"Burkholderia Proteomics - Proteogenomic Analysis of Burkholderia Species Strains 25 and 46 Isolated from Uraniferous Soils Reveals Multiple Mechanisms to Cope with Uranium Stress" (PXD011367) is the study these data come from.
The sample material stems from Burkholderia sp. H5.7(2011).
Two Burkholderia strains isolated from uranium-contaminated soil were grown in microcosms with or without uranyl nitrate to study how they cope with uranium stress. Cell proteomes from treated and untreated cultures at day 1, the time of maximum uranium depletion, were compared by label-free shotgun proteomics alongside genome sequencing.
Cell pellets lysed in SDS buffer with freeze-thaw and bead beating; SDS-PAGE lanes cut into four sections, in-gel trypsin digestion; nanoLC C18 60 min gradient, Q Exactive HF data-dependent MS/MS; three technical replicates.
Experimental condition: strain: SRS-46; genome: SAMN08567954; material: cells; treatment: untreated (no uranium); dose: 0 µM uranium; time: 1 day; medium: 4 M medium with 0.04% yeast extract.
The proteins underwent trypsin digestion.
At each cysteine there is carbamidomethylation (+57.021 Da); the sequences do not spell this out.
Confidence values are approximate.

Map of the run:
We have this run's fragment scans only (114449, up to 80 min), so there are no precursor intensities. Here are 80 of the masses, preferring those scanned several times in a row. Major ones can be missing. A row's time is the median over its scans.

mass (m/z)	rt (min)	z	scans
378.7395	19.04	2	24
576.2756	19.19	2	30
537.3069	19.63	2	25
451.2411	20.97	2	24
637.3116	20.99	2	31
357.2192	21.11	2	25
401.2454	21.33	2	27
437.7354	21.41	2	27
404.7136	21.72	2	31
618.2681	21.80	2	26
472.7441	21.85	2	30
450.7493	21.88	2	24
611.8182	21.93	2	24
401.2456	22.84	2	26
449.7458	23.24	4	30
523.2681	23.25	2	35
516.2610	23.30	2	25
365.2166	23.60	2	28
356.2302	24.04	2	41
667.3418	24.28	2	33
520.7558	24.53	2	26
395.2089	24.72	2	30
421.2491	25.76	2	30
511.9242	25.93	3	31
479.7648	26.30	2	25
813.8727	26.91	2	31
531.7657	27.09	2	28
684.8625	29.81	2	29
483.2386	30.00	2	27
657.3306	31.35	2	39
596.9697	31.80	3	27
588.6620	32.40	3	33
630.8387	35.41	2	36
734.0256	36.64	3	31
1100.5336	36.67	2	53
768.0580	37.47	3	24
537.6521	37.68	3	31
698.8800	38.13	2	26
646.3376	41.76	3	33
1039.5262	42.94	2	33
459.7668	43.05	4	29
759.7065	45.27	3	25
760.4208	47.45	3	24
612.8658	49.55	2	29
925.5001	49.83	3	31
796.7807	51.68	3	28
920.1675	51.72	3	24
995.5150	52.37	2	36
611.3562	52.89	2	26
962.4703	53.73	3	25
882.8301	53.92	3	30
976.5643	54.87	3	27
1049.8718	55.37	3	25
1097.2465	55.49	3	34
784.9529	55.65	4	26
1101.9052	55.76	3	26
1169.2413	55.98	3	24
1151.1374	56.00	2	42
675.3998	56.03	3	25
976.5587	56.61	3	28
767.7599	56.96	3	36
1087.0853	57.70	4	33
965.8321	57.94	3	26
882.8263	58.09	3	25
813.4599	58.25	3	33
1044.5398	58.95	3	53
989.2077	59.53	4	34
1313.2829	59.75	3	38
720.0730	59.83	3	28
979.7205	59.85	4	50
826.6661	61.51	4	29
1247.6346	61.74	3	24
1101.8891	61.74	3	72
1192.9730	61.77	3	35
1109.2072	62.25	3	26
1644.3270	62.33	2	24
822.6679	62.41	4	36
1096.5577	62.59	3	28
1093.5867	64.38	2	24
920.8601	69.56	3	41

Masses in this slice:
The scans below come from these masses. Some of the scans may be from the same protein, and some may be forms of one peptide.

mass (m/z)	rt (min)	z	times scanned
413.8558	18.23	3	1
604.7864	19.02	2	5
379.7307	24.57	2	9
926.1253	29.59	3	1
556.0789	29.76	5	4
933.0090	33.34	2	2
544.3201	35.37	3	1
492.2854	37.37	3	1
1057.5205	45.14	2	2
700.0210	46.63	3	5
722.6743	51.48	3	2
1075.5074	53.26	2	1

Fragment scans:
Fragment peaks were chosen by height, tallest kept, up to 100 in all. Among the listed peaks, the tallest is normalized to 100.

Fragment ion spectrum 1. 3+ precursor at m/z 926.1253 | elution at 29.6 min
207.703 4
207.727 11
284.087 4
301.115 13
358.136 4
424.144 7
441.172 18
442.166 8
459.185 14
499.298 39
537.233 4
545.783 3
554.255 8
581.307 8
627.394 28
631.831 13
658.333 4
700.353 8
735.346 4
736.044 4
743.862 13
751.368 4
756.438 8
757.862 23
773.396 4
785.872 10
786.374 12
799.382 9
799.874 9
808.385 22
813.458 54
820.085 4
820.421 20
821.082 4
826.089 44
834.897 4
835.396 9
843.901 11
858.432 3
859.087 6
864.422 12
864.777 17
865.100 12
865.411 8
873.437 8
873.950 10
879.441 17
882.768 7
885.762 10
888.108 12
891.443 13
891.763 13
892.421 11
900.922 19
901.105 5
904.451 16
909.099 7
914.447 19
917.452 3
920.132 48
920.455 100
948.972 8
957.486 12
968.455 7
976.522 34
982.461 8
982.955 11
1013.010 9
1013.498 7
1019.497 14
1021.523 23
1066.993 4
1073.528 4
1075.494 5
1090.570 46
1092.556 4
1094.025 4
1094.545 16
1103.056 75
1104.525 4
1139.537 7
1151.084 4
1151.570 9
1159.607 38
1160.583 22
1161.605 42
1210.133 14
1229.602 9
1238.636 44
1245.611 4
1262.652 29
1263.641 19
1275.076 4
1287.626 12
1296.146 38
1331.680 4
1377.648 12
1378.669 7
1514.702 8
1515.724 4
Best hit: NADGTIYQRPFGGHTANYGEKPVQR
Match probability: 0.99
Close rivals: n/a
Annotation:
- 284.09: b3-NH3
- 301.12: b3
- 358.14: b4
- 441.17: b5-H2O
- 459.19: b5
- 499.30: y4
- 545.78: y9++
- 554.26: b6-H2O
- 581.31: y10++
- 627.39: y5
- 631.83: y11++
- 700.35: y12++
- 756.44: y6
- 757.86: b14++
- 799.38: b15-H2O++
- 799.87: b15-NH3++
- 808.39: b15++
- 813.46: y7
- 826.09: y22+++
- 834.90: b16-H2O++
- 835.40: b16-NH3++
- 843.90: b16++
- 879.44: y16++
- 888.11: y24+++
- 892.42: b17-NH3++
- 900.92: b17++
- 920.13: p-H2O+++
- 920.46: p-NH3+++
- 948.97: y17-NH3++
- 957.49: y17++
- 976.52: y8
- 982.46: b18++
- 982.96: b18++ iso1
- 1013.01: y18-NH3++
- 1019.50: b9
- 1021.52: y18++
- 1066.99: b20-NH3++
- 1073.53: y9-NH3
- 1075.49: b20++
- 1090.57: y9
- 1094.55: y19-NH3++
- 1103.06: y19++
- 1139.54: b21++
- 1151.08: y20-NH3++
- 1159.61: y20++
- 1161.61: y10
- 1210.13: y21++
- 1238.64: y22++
- 1245.61: b11-H2O
- 1262.65: y11
- 1287.63: y23-NH3++
- 1296.15: y23++
- 1331.68: y24++
- 1377.65: b13
- 1514.70: b14

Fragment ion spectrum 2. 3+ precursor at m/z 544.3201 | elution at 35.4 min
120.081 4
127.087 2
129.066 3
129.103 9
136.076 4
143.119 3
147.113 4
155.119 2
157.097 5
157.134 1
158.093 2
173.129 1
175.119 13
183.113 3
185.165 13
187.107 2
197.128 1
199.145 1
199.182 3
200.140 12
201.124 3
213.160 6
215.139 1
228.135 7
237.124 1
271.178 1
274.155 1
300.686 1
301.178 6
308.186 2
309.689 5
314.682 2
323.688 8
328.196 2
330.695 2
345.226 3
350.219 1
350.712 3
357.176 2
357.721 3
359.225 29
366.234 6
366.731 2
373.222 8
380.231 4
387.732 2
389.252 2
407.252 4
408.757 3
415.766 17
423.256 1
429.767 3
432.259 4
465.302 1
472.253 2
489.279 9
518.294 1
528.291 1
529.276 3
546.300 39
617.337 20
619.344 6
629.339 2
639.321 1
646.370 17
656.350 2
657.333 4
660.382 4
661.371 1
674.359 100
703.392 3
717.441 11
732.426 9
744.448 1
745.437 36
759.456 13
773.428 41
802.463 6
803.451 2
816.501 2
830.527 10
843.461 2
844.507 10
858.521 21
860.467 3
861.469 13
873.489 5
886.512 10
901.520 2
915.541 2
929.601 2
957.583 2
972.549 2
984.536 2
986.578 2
Best hit: RKFDVVIVGAGGSGLR
Match probability: 0.99
Close rivals: n/a
Annotation:
- 120.08: F immonium
- 129.07: int(GA)
- 129.10: int(VG-CO)
- 157.10: int(VG)
- 158.09: y1-NH3
- 175.12: y1
- 185.17: int(VI-CO)
- 199.15: int(VV)
- 213.16: int(VI)
- 228.14: int(VGA)
- 271.18: y2-NH3
- 274.16: b4++
- 314.68: b5-H2O++
- 323.69: b5++
- 328.20: y3-NH3
- 345.23: y3
- 373.22: b6++
- 429.77: b7++
- 432.26: y4
- 472.25: y5-NH3
- 489.28: y5
- 528.29: y6-H2O
- 529.28: y6-NH3
- 546.30: y6
- 617.34: y7
- 629.34: b5-NH3
- 646.37: b5
- 656.35: y8-H2O
- 657.33: y8-NH3
- 674.36: y8
- 717.44: a6
- 745.44: b6
- 773.43: y9
- 830.53: a7
- 858.52: b7
- 886.51: y10
- 929.60: a8
- 957.58: b8

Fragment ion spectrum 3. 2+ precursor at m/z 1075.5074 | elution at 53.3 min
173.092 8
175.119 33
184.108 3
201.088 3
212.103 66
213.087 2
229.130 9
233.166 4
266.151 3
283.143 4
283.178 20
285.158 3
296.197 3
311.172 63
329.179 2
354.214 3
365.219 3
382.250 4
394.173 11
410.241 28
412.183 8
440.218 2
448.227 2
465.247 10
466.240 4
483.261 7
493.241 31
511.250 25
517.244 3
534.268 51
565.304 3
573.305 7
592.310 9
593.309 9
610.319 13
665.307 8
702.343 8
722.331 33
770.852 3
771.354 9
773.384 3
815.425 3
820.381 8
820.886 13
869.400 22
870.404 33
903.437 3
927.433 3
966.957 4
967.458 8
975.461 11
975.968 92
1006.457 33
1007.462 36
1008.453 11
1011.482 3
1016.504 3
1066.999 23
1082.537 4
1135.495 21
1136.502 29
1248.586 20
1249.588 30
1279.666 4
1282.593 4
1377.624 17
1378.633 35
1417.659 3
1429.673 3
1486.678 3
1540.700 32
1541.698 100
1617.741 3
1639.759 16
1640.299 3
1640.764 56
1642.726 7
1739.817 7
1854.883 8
Best hit: EAPNVVYELEHFGMPFDR
Match probability: 0.99
Close rivals: n/a
Annotation:
- 173.09: a2
- 175.12: y1
- 201.09: b2
- 311.17: int(PNV)
- 394.17: b4-H2O
- 410.24: int(PNVV)
- 412.18: b4
- 483.26: a5
- 493.24: b5-H2O
- 511.25: b5
- 517.24: y4-NH3
- 534.27: y4
- 573.31: int(PNVVY)
- 592.31: b6-H2O
- 610.32: b6
- 665.31: y5
- 702.34: int(PNVVYE)
- 722.33: y6
- 770.85: y12++
- 773.38: b7
- 820.38: y13++
- 820.89: y13++ iso1
- 869.40: y7
- 966.96: y16-NH3++
- 967.46: y16-NH3++ iso1
- 975.46: y16++
- 1006.46: y8
- 1007.46: y8 iso1
- 1067.00: p-NH3++
- 1135.50: y9
- 1136.50: y9 iso1
- 1248.59: y10
- 1249.59: y10 iso1
- 1377.62: y11
- 1540.70: y12
- 1639.76: y13

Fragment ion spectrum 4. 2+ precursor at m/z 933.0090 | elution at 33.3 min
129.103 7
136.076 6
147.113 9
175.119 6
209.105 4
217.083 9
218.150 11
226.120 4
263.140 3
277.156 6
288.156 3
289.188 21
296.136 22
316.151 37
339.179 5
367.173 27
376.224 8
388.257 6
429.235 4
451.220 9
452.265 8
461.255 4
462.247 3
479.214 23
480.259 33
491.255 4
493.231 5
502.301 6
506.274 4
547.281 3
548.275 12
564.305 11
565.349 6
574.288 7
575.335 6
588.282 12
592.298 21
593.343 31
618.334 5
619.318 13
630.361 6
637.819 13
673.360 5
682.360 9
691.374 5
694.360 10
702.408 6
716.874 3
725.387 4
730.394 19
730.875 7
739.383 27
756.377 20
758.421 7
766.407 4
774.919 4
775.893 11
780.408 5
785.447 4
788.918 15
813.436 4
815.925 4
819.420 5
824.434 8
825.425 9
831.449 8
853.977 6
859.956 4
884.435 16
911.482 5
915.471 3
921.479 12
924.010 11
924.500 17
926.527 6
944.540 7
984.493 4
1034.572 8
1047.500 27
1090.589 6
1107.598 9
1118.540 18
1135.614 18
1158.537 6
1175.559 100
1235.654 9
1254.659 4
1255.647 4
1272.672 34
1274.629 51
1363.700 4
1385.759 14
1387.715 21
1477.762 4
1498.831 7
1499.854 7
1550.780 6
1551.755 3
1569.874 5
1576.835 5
Best hit: TGHALLHTLYQQNVAAK
Match probability: 0.99
Close rivals: n/a
Annotation:
- 129.10: y1-H2O
- 136.08: Y immonium
- 147.11: y1
- 209.11: int(HA)
- 218.15: y2
- 277.16: int(LY)
- 289.19: y3
- 296.14: b3
- 339.18: a4
- 367.17: b4
- 388.26: y4
- 452.27: a5
- 462.25: b5-H2O
- 480.26: b5
- 502.30: y5
- 565.35: a6
- 575.34: b6-H2O
- 593.34: b6
- 618.33: b11++
- 630.36: y6
- 673.36: b12-H2O++
- 682.36: b12++
- 702.41: a7
- 730.39: b7
- 730.88: b13-NH3++
- 739.38: b13++
- 758.42: y7
- 780.41: b14-NH3++
- 785.45: y14++
- 788.92: b14++
- 813.44: b8-H2O
- 815.93: b15-NH3++
- 824.43: b15++
- 831.45: b8
- 853.98: y15++
- 859.96: b16++
- 921.48: y8
- 924.01: p-H2O++
- 924.50: p-NH3++
- 926.53: b9-H2O
- 944.54: b9
- 1034.57: y9
- 1107.60: b10
- 1135.61: y10
- 1235.65: b11
- 1254.66: y11-H2O
- 1255.65: y11-NH3
- 1272.67: y11
- 1363.70: b12
- 1385.76: y12
- 1477.76: b13
- 1498.83: y13
- 1569.87: y14
- 1576.84: b14
Further peaks fit a co-eluting peptide: TDVYLIGGYQHASGTQR, 2+, precursor 933.46. Ions: y1 175.12, b2 217.08, b3 316.15, b4 479.21, b5 592.30, y6 619.32, y7 756.38, y8 884.44, y9 1047.50, y12 1274.63, y13 1387.72, y14 1550.78

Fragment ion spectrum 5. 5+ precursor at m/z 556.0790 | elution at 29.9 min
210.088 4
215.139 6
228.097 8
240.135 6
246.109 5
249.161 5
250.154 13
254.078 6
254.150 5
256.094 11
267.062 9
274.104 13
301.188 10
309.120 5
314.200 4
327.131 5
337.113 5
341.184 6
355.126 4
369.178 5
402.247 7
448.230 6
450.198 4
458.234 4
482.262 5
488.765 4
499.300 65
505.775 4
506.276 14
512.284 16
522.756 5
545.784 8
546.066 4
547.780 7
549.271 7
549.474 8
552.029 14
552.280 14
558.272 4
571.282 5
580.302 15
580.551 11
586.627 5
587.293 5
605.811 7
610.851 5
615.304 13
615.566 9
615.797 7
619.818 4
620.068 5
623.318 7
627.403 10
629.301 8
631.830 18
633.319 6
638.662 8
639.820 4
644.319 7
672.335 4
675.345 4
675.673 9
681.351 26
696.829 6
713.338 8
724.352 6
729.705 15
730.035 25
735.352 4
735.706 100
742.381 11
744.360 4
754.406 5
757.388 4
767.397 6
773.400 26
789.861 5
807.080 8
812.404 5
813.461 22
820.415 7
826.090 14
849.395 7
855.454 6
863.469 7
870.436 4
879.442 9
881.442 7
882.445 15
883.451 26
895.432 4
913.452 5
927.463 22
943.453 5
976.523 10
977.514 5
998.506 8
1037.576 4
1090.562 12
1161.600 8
The same neutral mass as scan 1, at another charge and at about the same time. The peaks in common include scan 1's y7, y8, y9, y9++, y10, y11++, y16++ and y22+++.
Best hit: NADGTIYQRPFGGHTANYGEKPVQR
Match probability: 0.99
Close rivals: n/a
Annotation:
- 215.14: int(TI)
- 250.15: y4++
- 256.09: int(DGT-H2O)
- 274.10: int(DGT)
- 314.20: y5++
- 402.25: y3
- 448.23: int(YQR)
- 450.20: int(TANY)
- 488.77: y8++
- 499.30: y4
- 545.78: y9++
- 586.63: y16+++
- 623.32: y11-NH3++
- 631.83: y11++
- 638.66: y17+++
- 681.35: y18+++
- 735.71: y19+++
- 757.39: y14++
- 773.40: y20+++
- 807.08: y21+++
- 813.46: y7
- 826.09: y22+++
- 870.44: y16-H2O++
- 879.44: y16++
- 976.52: y8
- 1090.56: y9
- 1161.60: y10

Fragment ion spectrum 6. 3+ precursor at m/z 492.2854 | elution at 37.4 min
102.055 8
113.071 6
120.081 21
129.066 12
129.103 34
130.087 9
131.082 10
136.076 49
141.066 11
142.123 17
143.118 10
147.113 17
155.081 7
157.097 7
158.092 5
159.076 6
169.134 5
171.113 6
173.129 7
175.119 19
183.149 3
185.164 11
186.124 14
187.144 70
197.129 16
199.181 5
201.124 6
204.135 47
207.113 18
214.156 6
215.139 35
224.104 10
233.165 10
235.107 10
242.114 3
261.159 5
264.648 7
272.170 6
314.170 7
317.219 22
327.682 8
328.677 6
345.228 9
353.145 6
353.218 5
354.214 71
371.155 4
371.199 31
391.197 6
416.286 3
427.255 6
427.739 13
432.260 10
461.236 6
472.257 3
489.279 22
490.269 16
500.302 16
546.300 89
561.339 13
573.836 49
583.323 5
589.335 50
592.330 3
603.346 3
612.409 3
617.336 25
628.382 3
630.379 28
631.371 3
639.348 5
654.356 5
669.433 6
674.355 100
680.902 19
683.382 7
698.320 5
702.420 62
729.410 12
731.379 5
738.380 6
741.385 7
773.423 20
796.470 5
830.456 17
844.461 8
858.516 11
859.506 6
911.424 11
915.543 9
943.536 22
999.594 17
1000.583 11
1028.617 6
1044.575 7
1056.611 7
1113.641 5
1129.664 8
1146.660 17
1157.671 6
Against scan 2, the neutral mass is about 156.10 Da lighter. The peaks in common include scan 2's y1, y3, y4, y5, y6, y7, y8 and y9. Shifted by that mass: that scan's b5 to 490.27 (b4 here), b6 to 589.34 (b5 here), b7 to 702.42 (b6 here).
Best hit: KFDVVIVGAGGSGLR
Match probability: 0.99
Close rivals: n/a
Annotation:
- 120.08: F immonium
- 158.09: y1-NH3
- 175.12: y1
- 264.65: y6-H2O++
- 314.17: int(DVV)
- 328.68: y8-H2O++
- 345.23: y3
- 391.20: b3
- 427.26: int(DVVI)
- 432.26: y4
- 472.26: b4-H2O
- 489.28: y5
- 490.27: b4
- 546.30: y6
- 561.34: a5
- 589.34: b5
- 617.34: y7
- 674.36: y8
- 702.42: b6
- 773.42: y9
- 858.52: b8
Further peaks fit a co-eluting peptide: ITIFSSRPGVVIGK, 3+, precursor 491.97. Ions: y1 147.11, y2 204.14, b2 215.14, y3 317.22, y4 416.29, y7 669.43, y10 999.59, y11 1146.66, b11 1157.67

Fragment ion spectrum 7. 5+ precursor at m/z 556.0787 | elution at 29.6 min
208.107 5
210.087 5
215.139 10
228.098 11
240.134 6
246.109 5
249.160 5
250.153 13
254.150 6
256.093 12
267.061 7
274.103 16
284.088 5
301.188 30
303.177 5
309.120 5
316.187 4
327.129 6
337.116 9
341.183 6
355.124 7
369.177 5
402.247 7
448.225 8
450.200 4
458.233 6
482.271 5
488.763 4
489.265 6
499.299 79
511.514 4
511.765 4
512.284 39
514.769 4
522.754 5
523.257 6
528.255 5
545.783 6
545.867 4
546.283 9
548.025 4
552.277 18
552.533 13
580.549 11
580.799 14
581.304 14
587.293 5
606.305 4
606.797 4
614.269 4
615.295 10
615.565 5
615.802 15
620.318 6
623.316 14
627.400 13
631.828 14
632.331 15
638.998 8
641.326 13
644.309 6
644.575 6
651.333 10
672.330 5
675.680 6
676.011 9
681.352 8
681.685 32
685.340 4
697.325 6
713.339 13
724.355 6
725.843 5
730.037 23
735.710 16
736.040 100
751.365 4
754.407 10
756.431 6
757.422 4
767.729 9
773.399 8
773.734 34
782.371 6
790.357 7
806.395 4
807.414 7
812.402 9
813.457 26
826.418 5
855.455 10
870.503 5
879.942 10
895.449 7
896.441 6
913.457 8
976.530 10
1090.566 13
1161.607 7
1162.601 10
Same precursor as scan 5 and at about the same time. Shared peaks include that scan's y8++, y9, y9++, y10, y11++, y18+++, y19+++ and y20+++.
Best hit: NADGTIYQRPFGGHTANYGEKPVQR
Match probability: 0.99
Close rivals: n/a
Annotation:
- 250.15: y4++
- 256.09: int(DGT-H2O)
- 274.10: int(DGT)
- 284.09: b3-NH3
- 303.18: y2
- 402.25: y3
- 450.20: int(TANY)
- 482.27: y4-NH3
- 488.76: y8++
- 499.30: y4
- 545.78: y9++
- 581.30: y10++
- 623.32: b11-H2O++
- 627.40: y5
- 631.83: y11++
- 632.33: y11++ iso1
- 681.35: y18+++
- 735.71: y19+++
- 756.43: y6
- 773.40: y20+++
- 813.46: y7
- 976.53: y8
- 1090.57: y9
- 1161.61: y10

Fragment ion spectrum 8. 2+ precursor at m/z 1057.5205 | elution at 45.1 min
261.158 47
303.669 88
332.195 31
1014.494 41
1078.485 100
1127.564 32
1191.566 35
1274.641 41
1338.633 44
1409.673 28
Best hit: IFAASTNAFINTGDGLGM[Oxidation]AAR
Match probability: 0.90
Close rivals: n/a
Annotation:
- 261.16: b2
- 332.20: b3
- 1014.49: y11-CH4SO
- 1078.49: y11
- 1127.56: y12-CH4SO
- 1191.57: y12
- 1274.64: y13-CH4SO
- 1338.63: y13
- 1409.67: y14

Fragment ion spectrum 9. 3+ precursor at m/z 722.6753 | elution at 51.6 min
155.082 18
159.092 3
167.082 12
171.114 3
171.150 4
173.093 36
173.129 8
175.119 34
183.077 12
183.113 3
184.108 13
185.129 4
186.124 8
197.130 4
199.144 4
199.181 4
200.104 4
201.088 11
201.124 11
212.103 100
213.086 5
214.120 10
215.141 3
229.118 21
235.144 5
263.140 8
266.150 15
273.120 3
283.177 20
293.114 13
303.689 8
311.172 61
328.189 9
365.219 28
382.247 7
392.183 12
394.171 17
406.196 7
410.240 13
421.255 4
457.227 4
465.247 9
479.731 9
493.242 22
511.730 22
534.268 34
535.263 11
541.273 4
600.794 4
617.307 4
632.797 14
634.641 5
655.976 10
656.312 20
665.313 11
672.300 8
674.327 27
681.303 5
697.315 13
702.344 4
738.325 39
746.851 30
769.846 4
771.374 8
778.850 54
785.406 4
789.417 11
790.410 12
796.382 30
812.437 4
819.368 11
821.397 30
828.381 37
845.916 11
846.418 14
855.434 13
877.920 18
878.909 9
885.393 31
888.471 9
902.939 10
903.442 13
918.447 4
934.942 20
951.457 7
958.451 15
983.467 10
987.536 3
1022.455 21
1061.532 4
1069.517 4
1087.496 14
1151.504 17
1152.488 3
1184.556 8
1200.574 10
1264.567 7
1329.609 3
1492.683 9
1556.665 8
Relative to scan 3, this peptide measures about 16.00 Da heavier. The peaks in common include that scan's b2, y1 and y4. Moved by the same mass: scan 3's y5 to 681.30, y6 to 738.33, y7 to 885.39, y8 to 1022.46, y9 to 1151.50.
Best hit: EAPNVVYELEHFGM[Oxidation]PFDR
Match probability: 0.99
Close rivals: n/a
Annotation:
- 173.09: a2
- 175.12: y1
- 183.08: b2-H2O
- 201.09: b2
- 273.12: y2-NH3
- 311.17: int(PNV)
- 392.18: int(VYE)
- 394.17: b4-H2O
- 406.20: int(YEL)
- 410.24: int(PNVV)
- 479.73: y8-CH4SO++
- 493.24: b5-H2O
- 511.73: y8++
- 534.27: y4
- 600.79: y10-CH4SO++
- 617.31: y5-CH4SO
- 632.80: y10++
- 655.98: y16+++
- 656.31: y16+++ iso1
- 665.31: y11-CH4SO++
- 674.33: y6-CH4SO
- 681.30: y5
- 697.32: y11++
- 702.34: int(PNVVYE)
- 738.33: y6
- 746.85: y12-CH4SO++
- 769.85: y12-H2O++
- 778.85: y12++
- 796.38: y13-CH4SO++
- 819.37: y13-H2O++
- 821.40: y7-CH4SO
- 828.38: y13++
- 845.92: y14-CH4SO++
- 846.42: y14-CH4SO++ iso1
- 877.92: y14++
- 885.39: y7
- 902.94: y15-CH4SO++
- 903.44: y15-CH4SO++ iso1
- 934.94: y15++
- 958.45: y8-CH4SO
- 983.47: y16++
- 1022.46: y8
- 1087.50: y9-CH4SO
- 1151.50: y9
- 1200.57: y10-CH4SO
- 1264.57: y10
- 1492.68: y12-CH4SO
- 1556.67: y12

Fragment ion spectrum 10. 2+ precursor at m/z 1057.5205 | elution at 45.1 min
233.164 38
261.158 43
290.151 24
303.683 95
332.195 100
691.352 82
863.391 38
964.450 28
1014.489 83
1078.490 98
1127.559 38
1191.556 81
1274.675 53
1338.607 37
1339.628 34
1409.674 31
Same precursor as scan 8 and at about the same time. Shared peaks include scan 8's b2, b3, y11, y12 and y14.
Best hit: IFAASTNAFINTGDGLGM[Oxidation]AAR
Match probability: 0.90
Close rivals: n/a
Annotation:
- 233.16: a2
- 261.16: b2
- 290.15: int(FAA)
- 332.20: b3
- 691.35: y7
- 863.39: y9
- 964.45: y10
- 1014.49: y11-CH4SO
- 1078.49: y11
- 1191.56: y12
- 1409.67: y14

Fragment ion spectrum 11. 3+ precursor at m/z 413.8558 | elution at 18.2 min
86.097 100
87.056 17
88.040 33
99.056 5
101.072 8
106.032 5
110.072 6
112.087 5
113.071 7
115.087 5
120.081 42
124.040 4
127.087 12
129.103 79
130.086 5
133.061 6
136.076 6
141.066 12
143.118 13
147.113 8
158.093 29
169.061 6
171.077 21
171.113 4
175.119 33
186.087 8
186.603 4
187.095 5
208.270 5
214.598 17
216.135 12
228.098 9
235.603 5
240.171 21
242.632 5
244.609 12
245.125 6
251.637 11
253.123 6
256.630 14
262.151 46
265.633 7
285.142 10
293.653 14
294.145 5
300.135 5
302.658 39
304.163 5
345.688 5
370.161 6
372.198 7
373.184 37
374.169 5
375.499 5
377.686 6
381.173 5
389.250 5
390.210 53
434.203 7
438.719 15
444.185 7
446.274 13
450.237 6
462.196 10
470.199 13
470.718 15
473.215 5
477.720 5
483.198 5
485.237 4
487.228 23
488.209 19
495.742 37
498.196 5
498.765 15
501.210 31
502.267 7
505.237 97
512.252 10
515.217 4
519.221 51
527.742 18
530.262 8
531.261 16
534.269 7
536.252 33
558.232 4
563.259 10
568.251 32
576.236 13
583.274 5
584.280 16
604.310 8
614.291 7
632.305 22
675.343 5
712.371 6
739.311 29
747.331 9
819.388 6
Best hit: WSM[Oxidation]GSGIDQSR
Match probability: 0.85
Close rivals: something else - 0.15
Annotation:
- 86.10: L/I immonium
- 88.04: D immonium
- 101.07: Q immonium
- 112.09: R-NH3 immonium
- 158.09: y1-NH3
- 175.12: y1
- 186.60: y3-H2O++
- 187.10: y3-NH3++
- 244.61: y4-NH3++
- 245.13: y2-NH3
- 253.12: y4++
- 262.15: y2
- 372.20: y3-H2O
- 373.18: y3-NH3
- 390.21: y3
- 487.23: y4-H2O
- 488.21: y4-NH3
- 501.21: b5-CH4SO
- 505.24: y4
- 558.23: b6-CH4SO
- 675.34: y6

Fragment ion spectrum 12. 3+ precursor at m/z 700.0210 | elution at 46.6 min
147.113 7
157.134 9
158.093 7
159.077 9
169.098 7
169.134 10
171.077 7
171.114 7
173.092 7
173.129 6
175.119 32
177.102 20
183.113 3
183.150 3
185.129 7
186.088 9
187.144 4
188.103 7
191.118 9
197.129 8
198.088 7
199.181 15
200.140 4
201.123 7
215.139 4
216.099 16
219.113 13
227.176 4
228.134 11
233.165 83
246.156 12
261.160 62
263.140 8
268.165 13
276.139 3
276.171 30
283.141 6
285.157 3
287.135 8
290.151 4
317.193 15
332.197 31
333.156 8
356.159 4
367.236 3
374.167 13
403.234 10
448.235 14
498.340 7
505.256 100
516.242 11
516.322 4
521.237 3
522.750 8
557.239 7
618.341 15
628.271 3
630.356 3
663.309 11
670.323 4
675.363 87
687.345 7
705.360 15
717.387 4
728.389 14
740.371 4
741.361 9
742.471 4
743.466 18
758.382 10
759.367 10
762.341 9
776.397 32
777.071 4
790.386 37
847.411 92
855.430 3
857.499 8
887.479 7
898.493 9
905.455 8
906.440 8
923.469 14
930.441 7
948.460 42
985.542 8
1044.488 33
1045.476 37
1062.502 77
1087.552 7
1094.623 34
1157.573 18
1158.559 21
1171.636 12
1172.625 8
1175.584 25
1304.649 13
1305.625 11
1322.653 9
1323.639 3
Compared with scan 8, the neutral mass is about 15.99 Da lighter. The peaks in common include that scan's b2 and b3. Shifted by that mass: scan 8's y11 to 1062.50, y12 to 1175.58, y13 to 1322.65.
Best hit: IFAASTNAFINTGDGLGMAAR
Match probability: 0.99
Close rivals: n/a
Annotation:
- 158.09: y1-NH3
- 159.08: int(AS)
- 171.11: int(GL)
- 175.12: y1
- 186.09: int(NA)
- 188.10: int(TN-CO)
- 191.12: int(FA-CO)
- 198.09: int(TN-H2O)
- 200.14: int(IN-CO)
- 216.10: int(TN)
- 219.11: int(FA)
- 228.13: int(IN)
- 233.17: a2
- 246.16: y2
- 261.16: b2
- 287.14: int(TNA)
- 290.15: int(FAA)
- 317.19: y3
- 332.20: b3
- 333.16: int(NAF)
- 374.17: int(ASTN)
- 403.23: b4
- 448.24: y4
- 505.26: y5
- 522.75: y11-H2O++
- 618.34: y6
- 675.36: y7
- 687.35: b7-H2O
- 705.36: b7
- 758.38: b8-H2O
- 759.37: b8-NH3
- 776.40: b8
- 790.39: y8
- 847.41: y9
- 905.46: b9-H2O
- 906.44: b9-NH3
- 923.47: b9
- 930.44: y10-H2O
- 948.46: y10
- 1044.49: y11-H2O
- 1045.48: y11-NH3
- 1062.50: y11
- 1157.57: y12-H2O
- 1158.56: y12-NH3
- 1175.58: y12
- 1304.65: y13-H2O
- 1305.63: y13-NH3
- 1322.65: y13

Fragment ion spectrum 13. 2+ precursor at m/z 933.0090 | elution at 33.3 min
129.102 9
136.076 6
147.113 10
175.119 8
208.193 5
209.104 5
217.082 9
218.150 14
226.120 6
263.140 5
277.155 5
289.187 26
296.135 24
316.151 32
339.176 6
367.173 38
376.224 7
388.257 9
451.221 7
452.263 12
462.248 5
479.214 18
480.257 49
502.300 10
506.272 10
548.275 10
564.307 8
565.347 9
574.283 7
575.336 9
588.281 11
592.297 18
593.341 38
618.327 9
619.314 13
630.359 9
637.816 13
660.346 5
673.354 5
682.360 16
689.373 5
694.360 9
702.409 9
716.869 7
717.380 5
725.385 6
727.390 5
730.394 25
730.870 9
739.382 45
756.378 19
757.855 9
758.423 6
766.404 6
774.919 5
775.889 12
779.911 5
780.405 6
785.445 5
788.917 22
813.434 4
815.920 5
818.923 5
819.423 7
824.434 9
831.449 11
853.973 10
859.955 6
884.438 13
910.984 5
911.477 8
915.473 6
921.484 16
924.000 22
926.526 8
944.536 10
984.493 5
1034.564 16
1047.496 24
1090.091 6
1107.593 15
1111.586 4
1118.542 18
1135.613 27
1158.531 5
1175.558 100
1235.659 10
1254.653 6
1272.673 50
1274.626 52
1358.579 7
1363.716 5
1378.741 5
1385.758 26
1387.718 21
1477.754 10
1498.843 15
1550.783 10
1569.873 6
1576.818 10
Same precursor as scan 4 and at about the same time. Recurring here: that scan's y9, y10, y11, y12, y13, y14, y14++ and y15++.
Best hit: TGHALLHTLYQQNVAAK
Match probability: 0.99
Close rivals: n/a
Annotation:
- 129.10: y1-H2O
- 136.08: Y immonium
- 147.11: y1
- 209.10: int(HA)
- 218.15: y2
- 277.16: int(LY)
- 289.19: y3
- 296.14: b3
- 339.18: a4
- 367.17: b4
- 388.26: y4
- 452.26: a5
- 462.25: b5-H2O
- 480.26: b5
- 502.30: y5
- 565.35: a6
- 575.34: b6-H2O
- 593.34: b6
- 618.33: b11++
- 630.36: y6
- 673.35: b12-H2O++
- 682.36: b12++
- 702.41: a7
- 730.39: b7
- 730.87: b13-NH3++
- 739.38: b13++
- 758.42: y7
- 779.91: b14-H2O++
- 780.41: b14-NH3++
- 785.45: y14++
- 788.92: b14++
- 813.43: b8-H2O
- 815.92: b15-NH3++
- 824.43: b15++
- 831.45: b8
- 853.97: y15++
- 859.96: b16++
- 921.48: y8
- 924.00: p-H2O++
- 926.53: b9-H2O
- 944.54: b9
- 1034.56: y9
- 1107.59: b10
- 1135.61: y10
- 1235.66: b11
- 1254.65: y11-H2O
- 1272.67: y11
- 1363.72: b12
- 1385.76: y12
- 1477.75: b13
- 1498.84: y13
- 1569.87: y14
- 1576.82: b14
Further peaks fit a co-eluting peptide: TDVYLIGGYQHASGTQR, 2+, precursor 933.46. Ions: y1 175.12, b2 217.08, b3 316.15, b4 479.21, b5 592.30, y6 619.31, y7 756.38, b8 819.42, y8 884.44, y9 1047.50, y12 1274.63, y13 1387.72, y14 1550.78

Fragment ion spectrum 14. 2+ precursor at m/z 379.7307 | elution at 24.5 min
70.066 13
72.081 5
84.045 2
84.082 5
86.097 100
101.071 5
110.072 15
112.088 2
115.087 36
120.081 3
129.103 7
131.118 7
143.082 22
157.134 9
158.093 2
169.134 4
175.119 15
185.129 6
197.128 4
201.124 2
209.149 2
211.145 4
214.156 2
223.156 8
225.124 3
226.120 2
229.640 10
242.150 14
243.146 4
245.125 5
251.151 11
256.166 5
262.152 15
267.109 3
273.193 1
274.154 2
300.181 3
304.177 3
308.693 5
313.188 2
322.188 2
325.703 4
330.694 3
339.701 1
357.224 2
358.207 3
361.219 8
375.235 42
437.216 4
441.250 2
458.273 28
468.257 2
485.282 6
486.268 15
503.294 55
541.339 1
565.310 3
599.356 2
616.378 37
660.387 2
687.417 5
Best hit: AALQLSR
Match probability: 0.98
Close rivals: n/a
Annotation:
- 84.05: Q-NH3 immonium
- 86.10: L/I immonium
- 101.07: Q immonium
- 112.09: R-NH3 immonium
- 115.09: a2
- 143.08: b2
- 157.13: int(AL-CO)
- 158.09: y1-NH3
- 175.12: y1
- 185.13: int(AL)
- 201.12: int(LS)
- 214.16: int(LQ-CO)
- 242.15: int(LQ)
- 243.15: y4-H2O++
- 245.13: y2-NH3
- 256.17: b3
- 262.15: y2
- 300.18: y5-NH3++
- 308.69: y5++
- 313.19: int(ALQ)
- 357.22: y3-H2O
- 358.21: y3-NH3
- 375.24: y3
- 485.28: y4-H2O
- 486.27: y4-NH3
- 503.29: y4
- 599.36: y5-NH3
- 616.38: y5
- 687.42: y6

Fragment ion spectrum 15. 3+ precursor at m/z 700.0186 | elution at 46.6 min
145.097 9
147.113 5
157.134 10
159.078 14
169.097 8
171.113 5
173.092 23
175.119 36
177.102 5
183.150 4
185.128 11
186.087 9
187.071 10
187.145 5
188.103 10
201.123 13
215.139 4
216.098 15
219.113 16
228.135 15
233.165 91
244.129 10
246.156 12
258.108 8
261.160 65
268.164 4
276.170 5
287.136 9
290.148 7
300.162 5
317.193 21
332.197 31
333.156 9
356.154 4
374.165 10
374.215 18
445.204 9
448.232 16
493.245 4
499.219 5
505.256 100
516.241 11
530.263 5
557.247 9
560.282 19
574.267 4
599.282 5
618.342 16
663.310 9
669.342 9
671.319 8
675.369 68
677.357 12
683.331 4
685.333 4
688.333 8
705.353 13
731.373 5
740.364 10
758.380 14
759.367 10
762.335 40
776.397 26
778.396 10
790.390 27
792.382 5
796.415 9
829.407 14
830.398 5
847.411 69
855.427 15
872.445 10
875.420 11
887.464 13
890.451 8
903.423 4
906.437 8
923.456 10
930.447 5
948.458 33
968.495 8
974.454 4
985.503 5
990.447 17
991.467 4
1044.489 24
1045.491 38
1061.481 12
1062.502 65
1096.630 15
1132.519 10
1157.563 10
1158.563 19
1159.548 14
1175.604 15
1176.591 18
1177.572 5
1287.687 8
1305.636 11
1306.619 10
Same precursor as scan 12 and at about the same time. The peaks in common include that scan's y4, y5, y6, y7, y8, y9, y10 and y11.
Best hit: IFAASTNAFINTGDGLGMAAR
Match probability: 0.99
Close rivals: n/a
Annotation:
- 159.08: int(AS)
- 171.11: int(GL)
- 175.12: y1
- 186.09: int(NA)
- 188.10: int(TN-CO)
- 216.10: int(TN)
- 219.11: int(FA)
- 228.14: int(IN)
- 233.17: a2
- 246.16: y2
- 261.16: b2
- 287.14: int(TNA)
- 290.15: int(FAA)
- 317.19: y3
- 332.20: b3
- 333.16: int(NAF)
- 374.17: int(ASTN)
- 448.23: y4
- 505.26: y5
- 618.34: y6
- 675.37: y7
- 688.33: b7-NH3
- 705.35: b7
- 758.38: b8-H2O
- 759.37: b8-NH3
- 776.40: b8
- 790.39: y8
- 829.41: y9-H2O
- 847.41: y9
- 875.42: y18-NH3++
- 906.44: b9-NH3
- 923.46: b9
- 930.45: y10-H2O
- 948.46: y10
- 1044.49: y11-H2O
- 1062.50: y11
- 1157.56: y12-H2O
- 1158.56: y12-NH3
- 1305.64: y13-NH3

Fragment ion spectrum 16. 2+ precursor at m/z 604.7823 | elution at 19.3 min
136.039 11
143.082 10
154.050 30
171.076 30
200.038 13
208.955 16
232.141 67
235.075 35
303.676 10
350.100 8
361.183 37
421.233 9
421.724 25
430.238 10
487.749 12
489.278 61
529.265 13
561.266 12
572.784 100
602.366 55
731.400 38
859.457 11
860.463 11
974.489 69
Best hit: SM[Oxidation]DQEIKEGR
Match probability: 0.99
Close rivals: n/a
Annotation:
- 171.08: b2-CH4SO
- 232.14: y2
- 235.08: b2
- 350.10: b3
- 361.18: y3
- 421.23: y7-H2O++
- 421.72: y7-NH3++
- 430.24: y7++
- 487.75: y8++
- 489.28: y4
- 529.27: y9-CH4SO++
- 561.27: y9++
- 572.78: p-CH4SO++
- 602.37: y5
- 731.40: y6
- 859.46: y7
- 860.46: y7 iso1
- 974.49: y8

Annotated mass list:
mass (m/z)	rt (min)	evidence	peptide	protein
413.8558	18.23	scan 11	WSM[Oxidation]GSGIDQSR	-
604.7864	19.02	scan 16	SM[Oxidation]DQEIKEGR	Succinate dehydrogenase flavoprotein subunit (A0AAQ0FAA4)
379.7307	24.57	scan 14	AALQLSR	Succinate dehydrogenase flavoprotein subunit (A0AAQ0FAA4)
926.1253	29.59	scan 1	NADGTIYQRPFGGHTANYGEKPVQR	Succinate dehydrogenase flavoprotein subunit (A0AAQ0FAA4)
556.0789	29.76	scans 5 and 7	NADGTIYQRPFGGHTANYGEKPVQR	Succinate dehydrogenase flavoprotein subunit (A0AAQ0FAA4)
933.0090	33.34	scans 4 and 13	TGHALLHTLYQQNVAAK	a variant or close relative of Succinate dehydrogenase flavoprotein subunit (A0AAQ0FAA4)
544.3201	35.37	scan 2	RKFDVVIVGAGGSGLR	Succinate dehydrogenase flavoprotein subunit (A0AAQ0FAA4)
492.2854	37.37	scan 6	KFDVVIVGAGGSGLR	Succinate dehydrogenase flavoprotein subunit (A0AAQ0FAA4)
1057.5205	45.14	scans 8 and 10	IFAASTNAFINTGDGLGM[Oxidation]AAR	Succinate dehydrogenase flavoprotein subunit (A0AAQ0FAA4)
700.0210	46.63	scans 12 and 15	IFAASTNAFINTGDGLGMAAR	Succinate dehydrogenase flavoprotein subunit (A0AAQ0FAA4)
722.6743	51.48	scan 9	EAPNVVYELEHFGM[Oxidation]PFDR	Succinate dehydrogenase flavoprotein subunit (A0AAQ0FAA4)
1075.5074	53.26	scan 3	EAPNVVYELEHFGMPFDR	Succinate dehydrogenase flavoprotein subunit (A0AAQ0FAA4)

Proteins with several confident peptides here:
- Scans 1, 2, 3, 4, 5, 6, 7, 8, 9, 10, 12, 13, 14, 15 and 16: 8 peptides of Succinate dehydrogenase flavoprotein subunit (DPR02_30330, A0AAQ0FAA4, Burkholderia cepacia) or of its close relatives.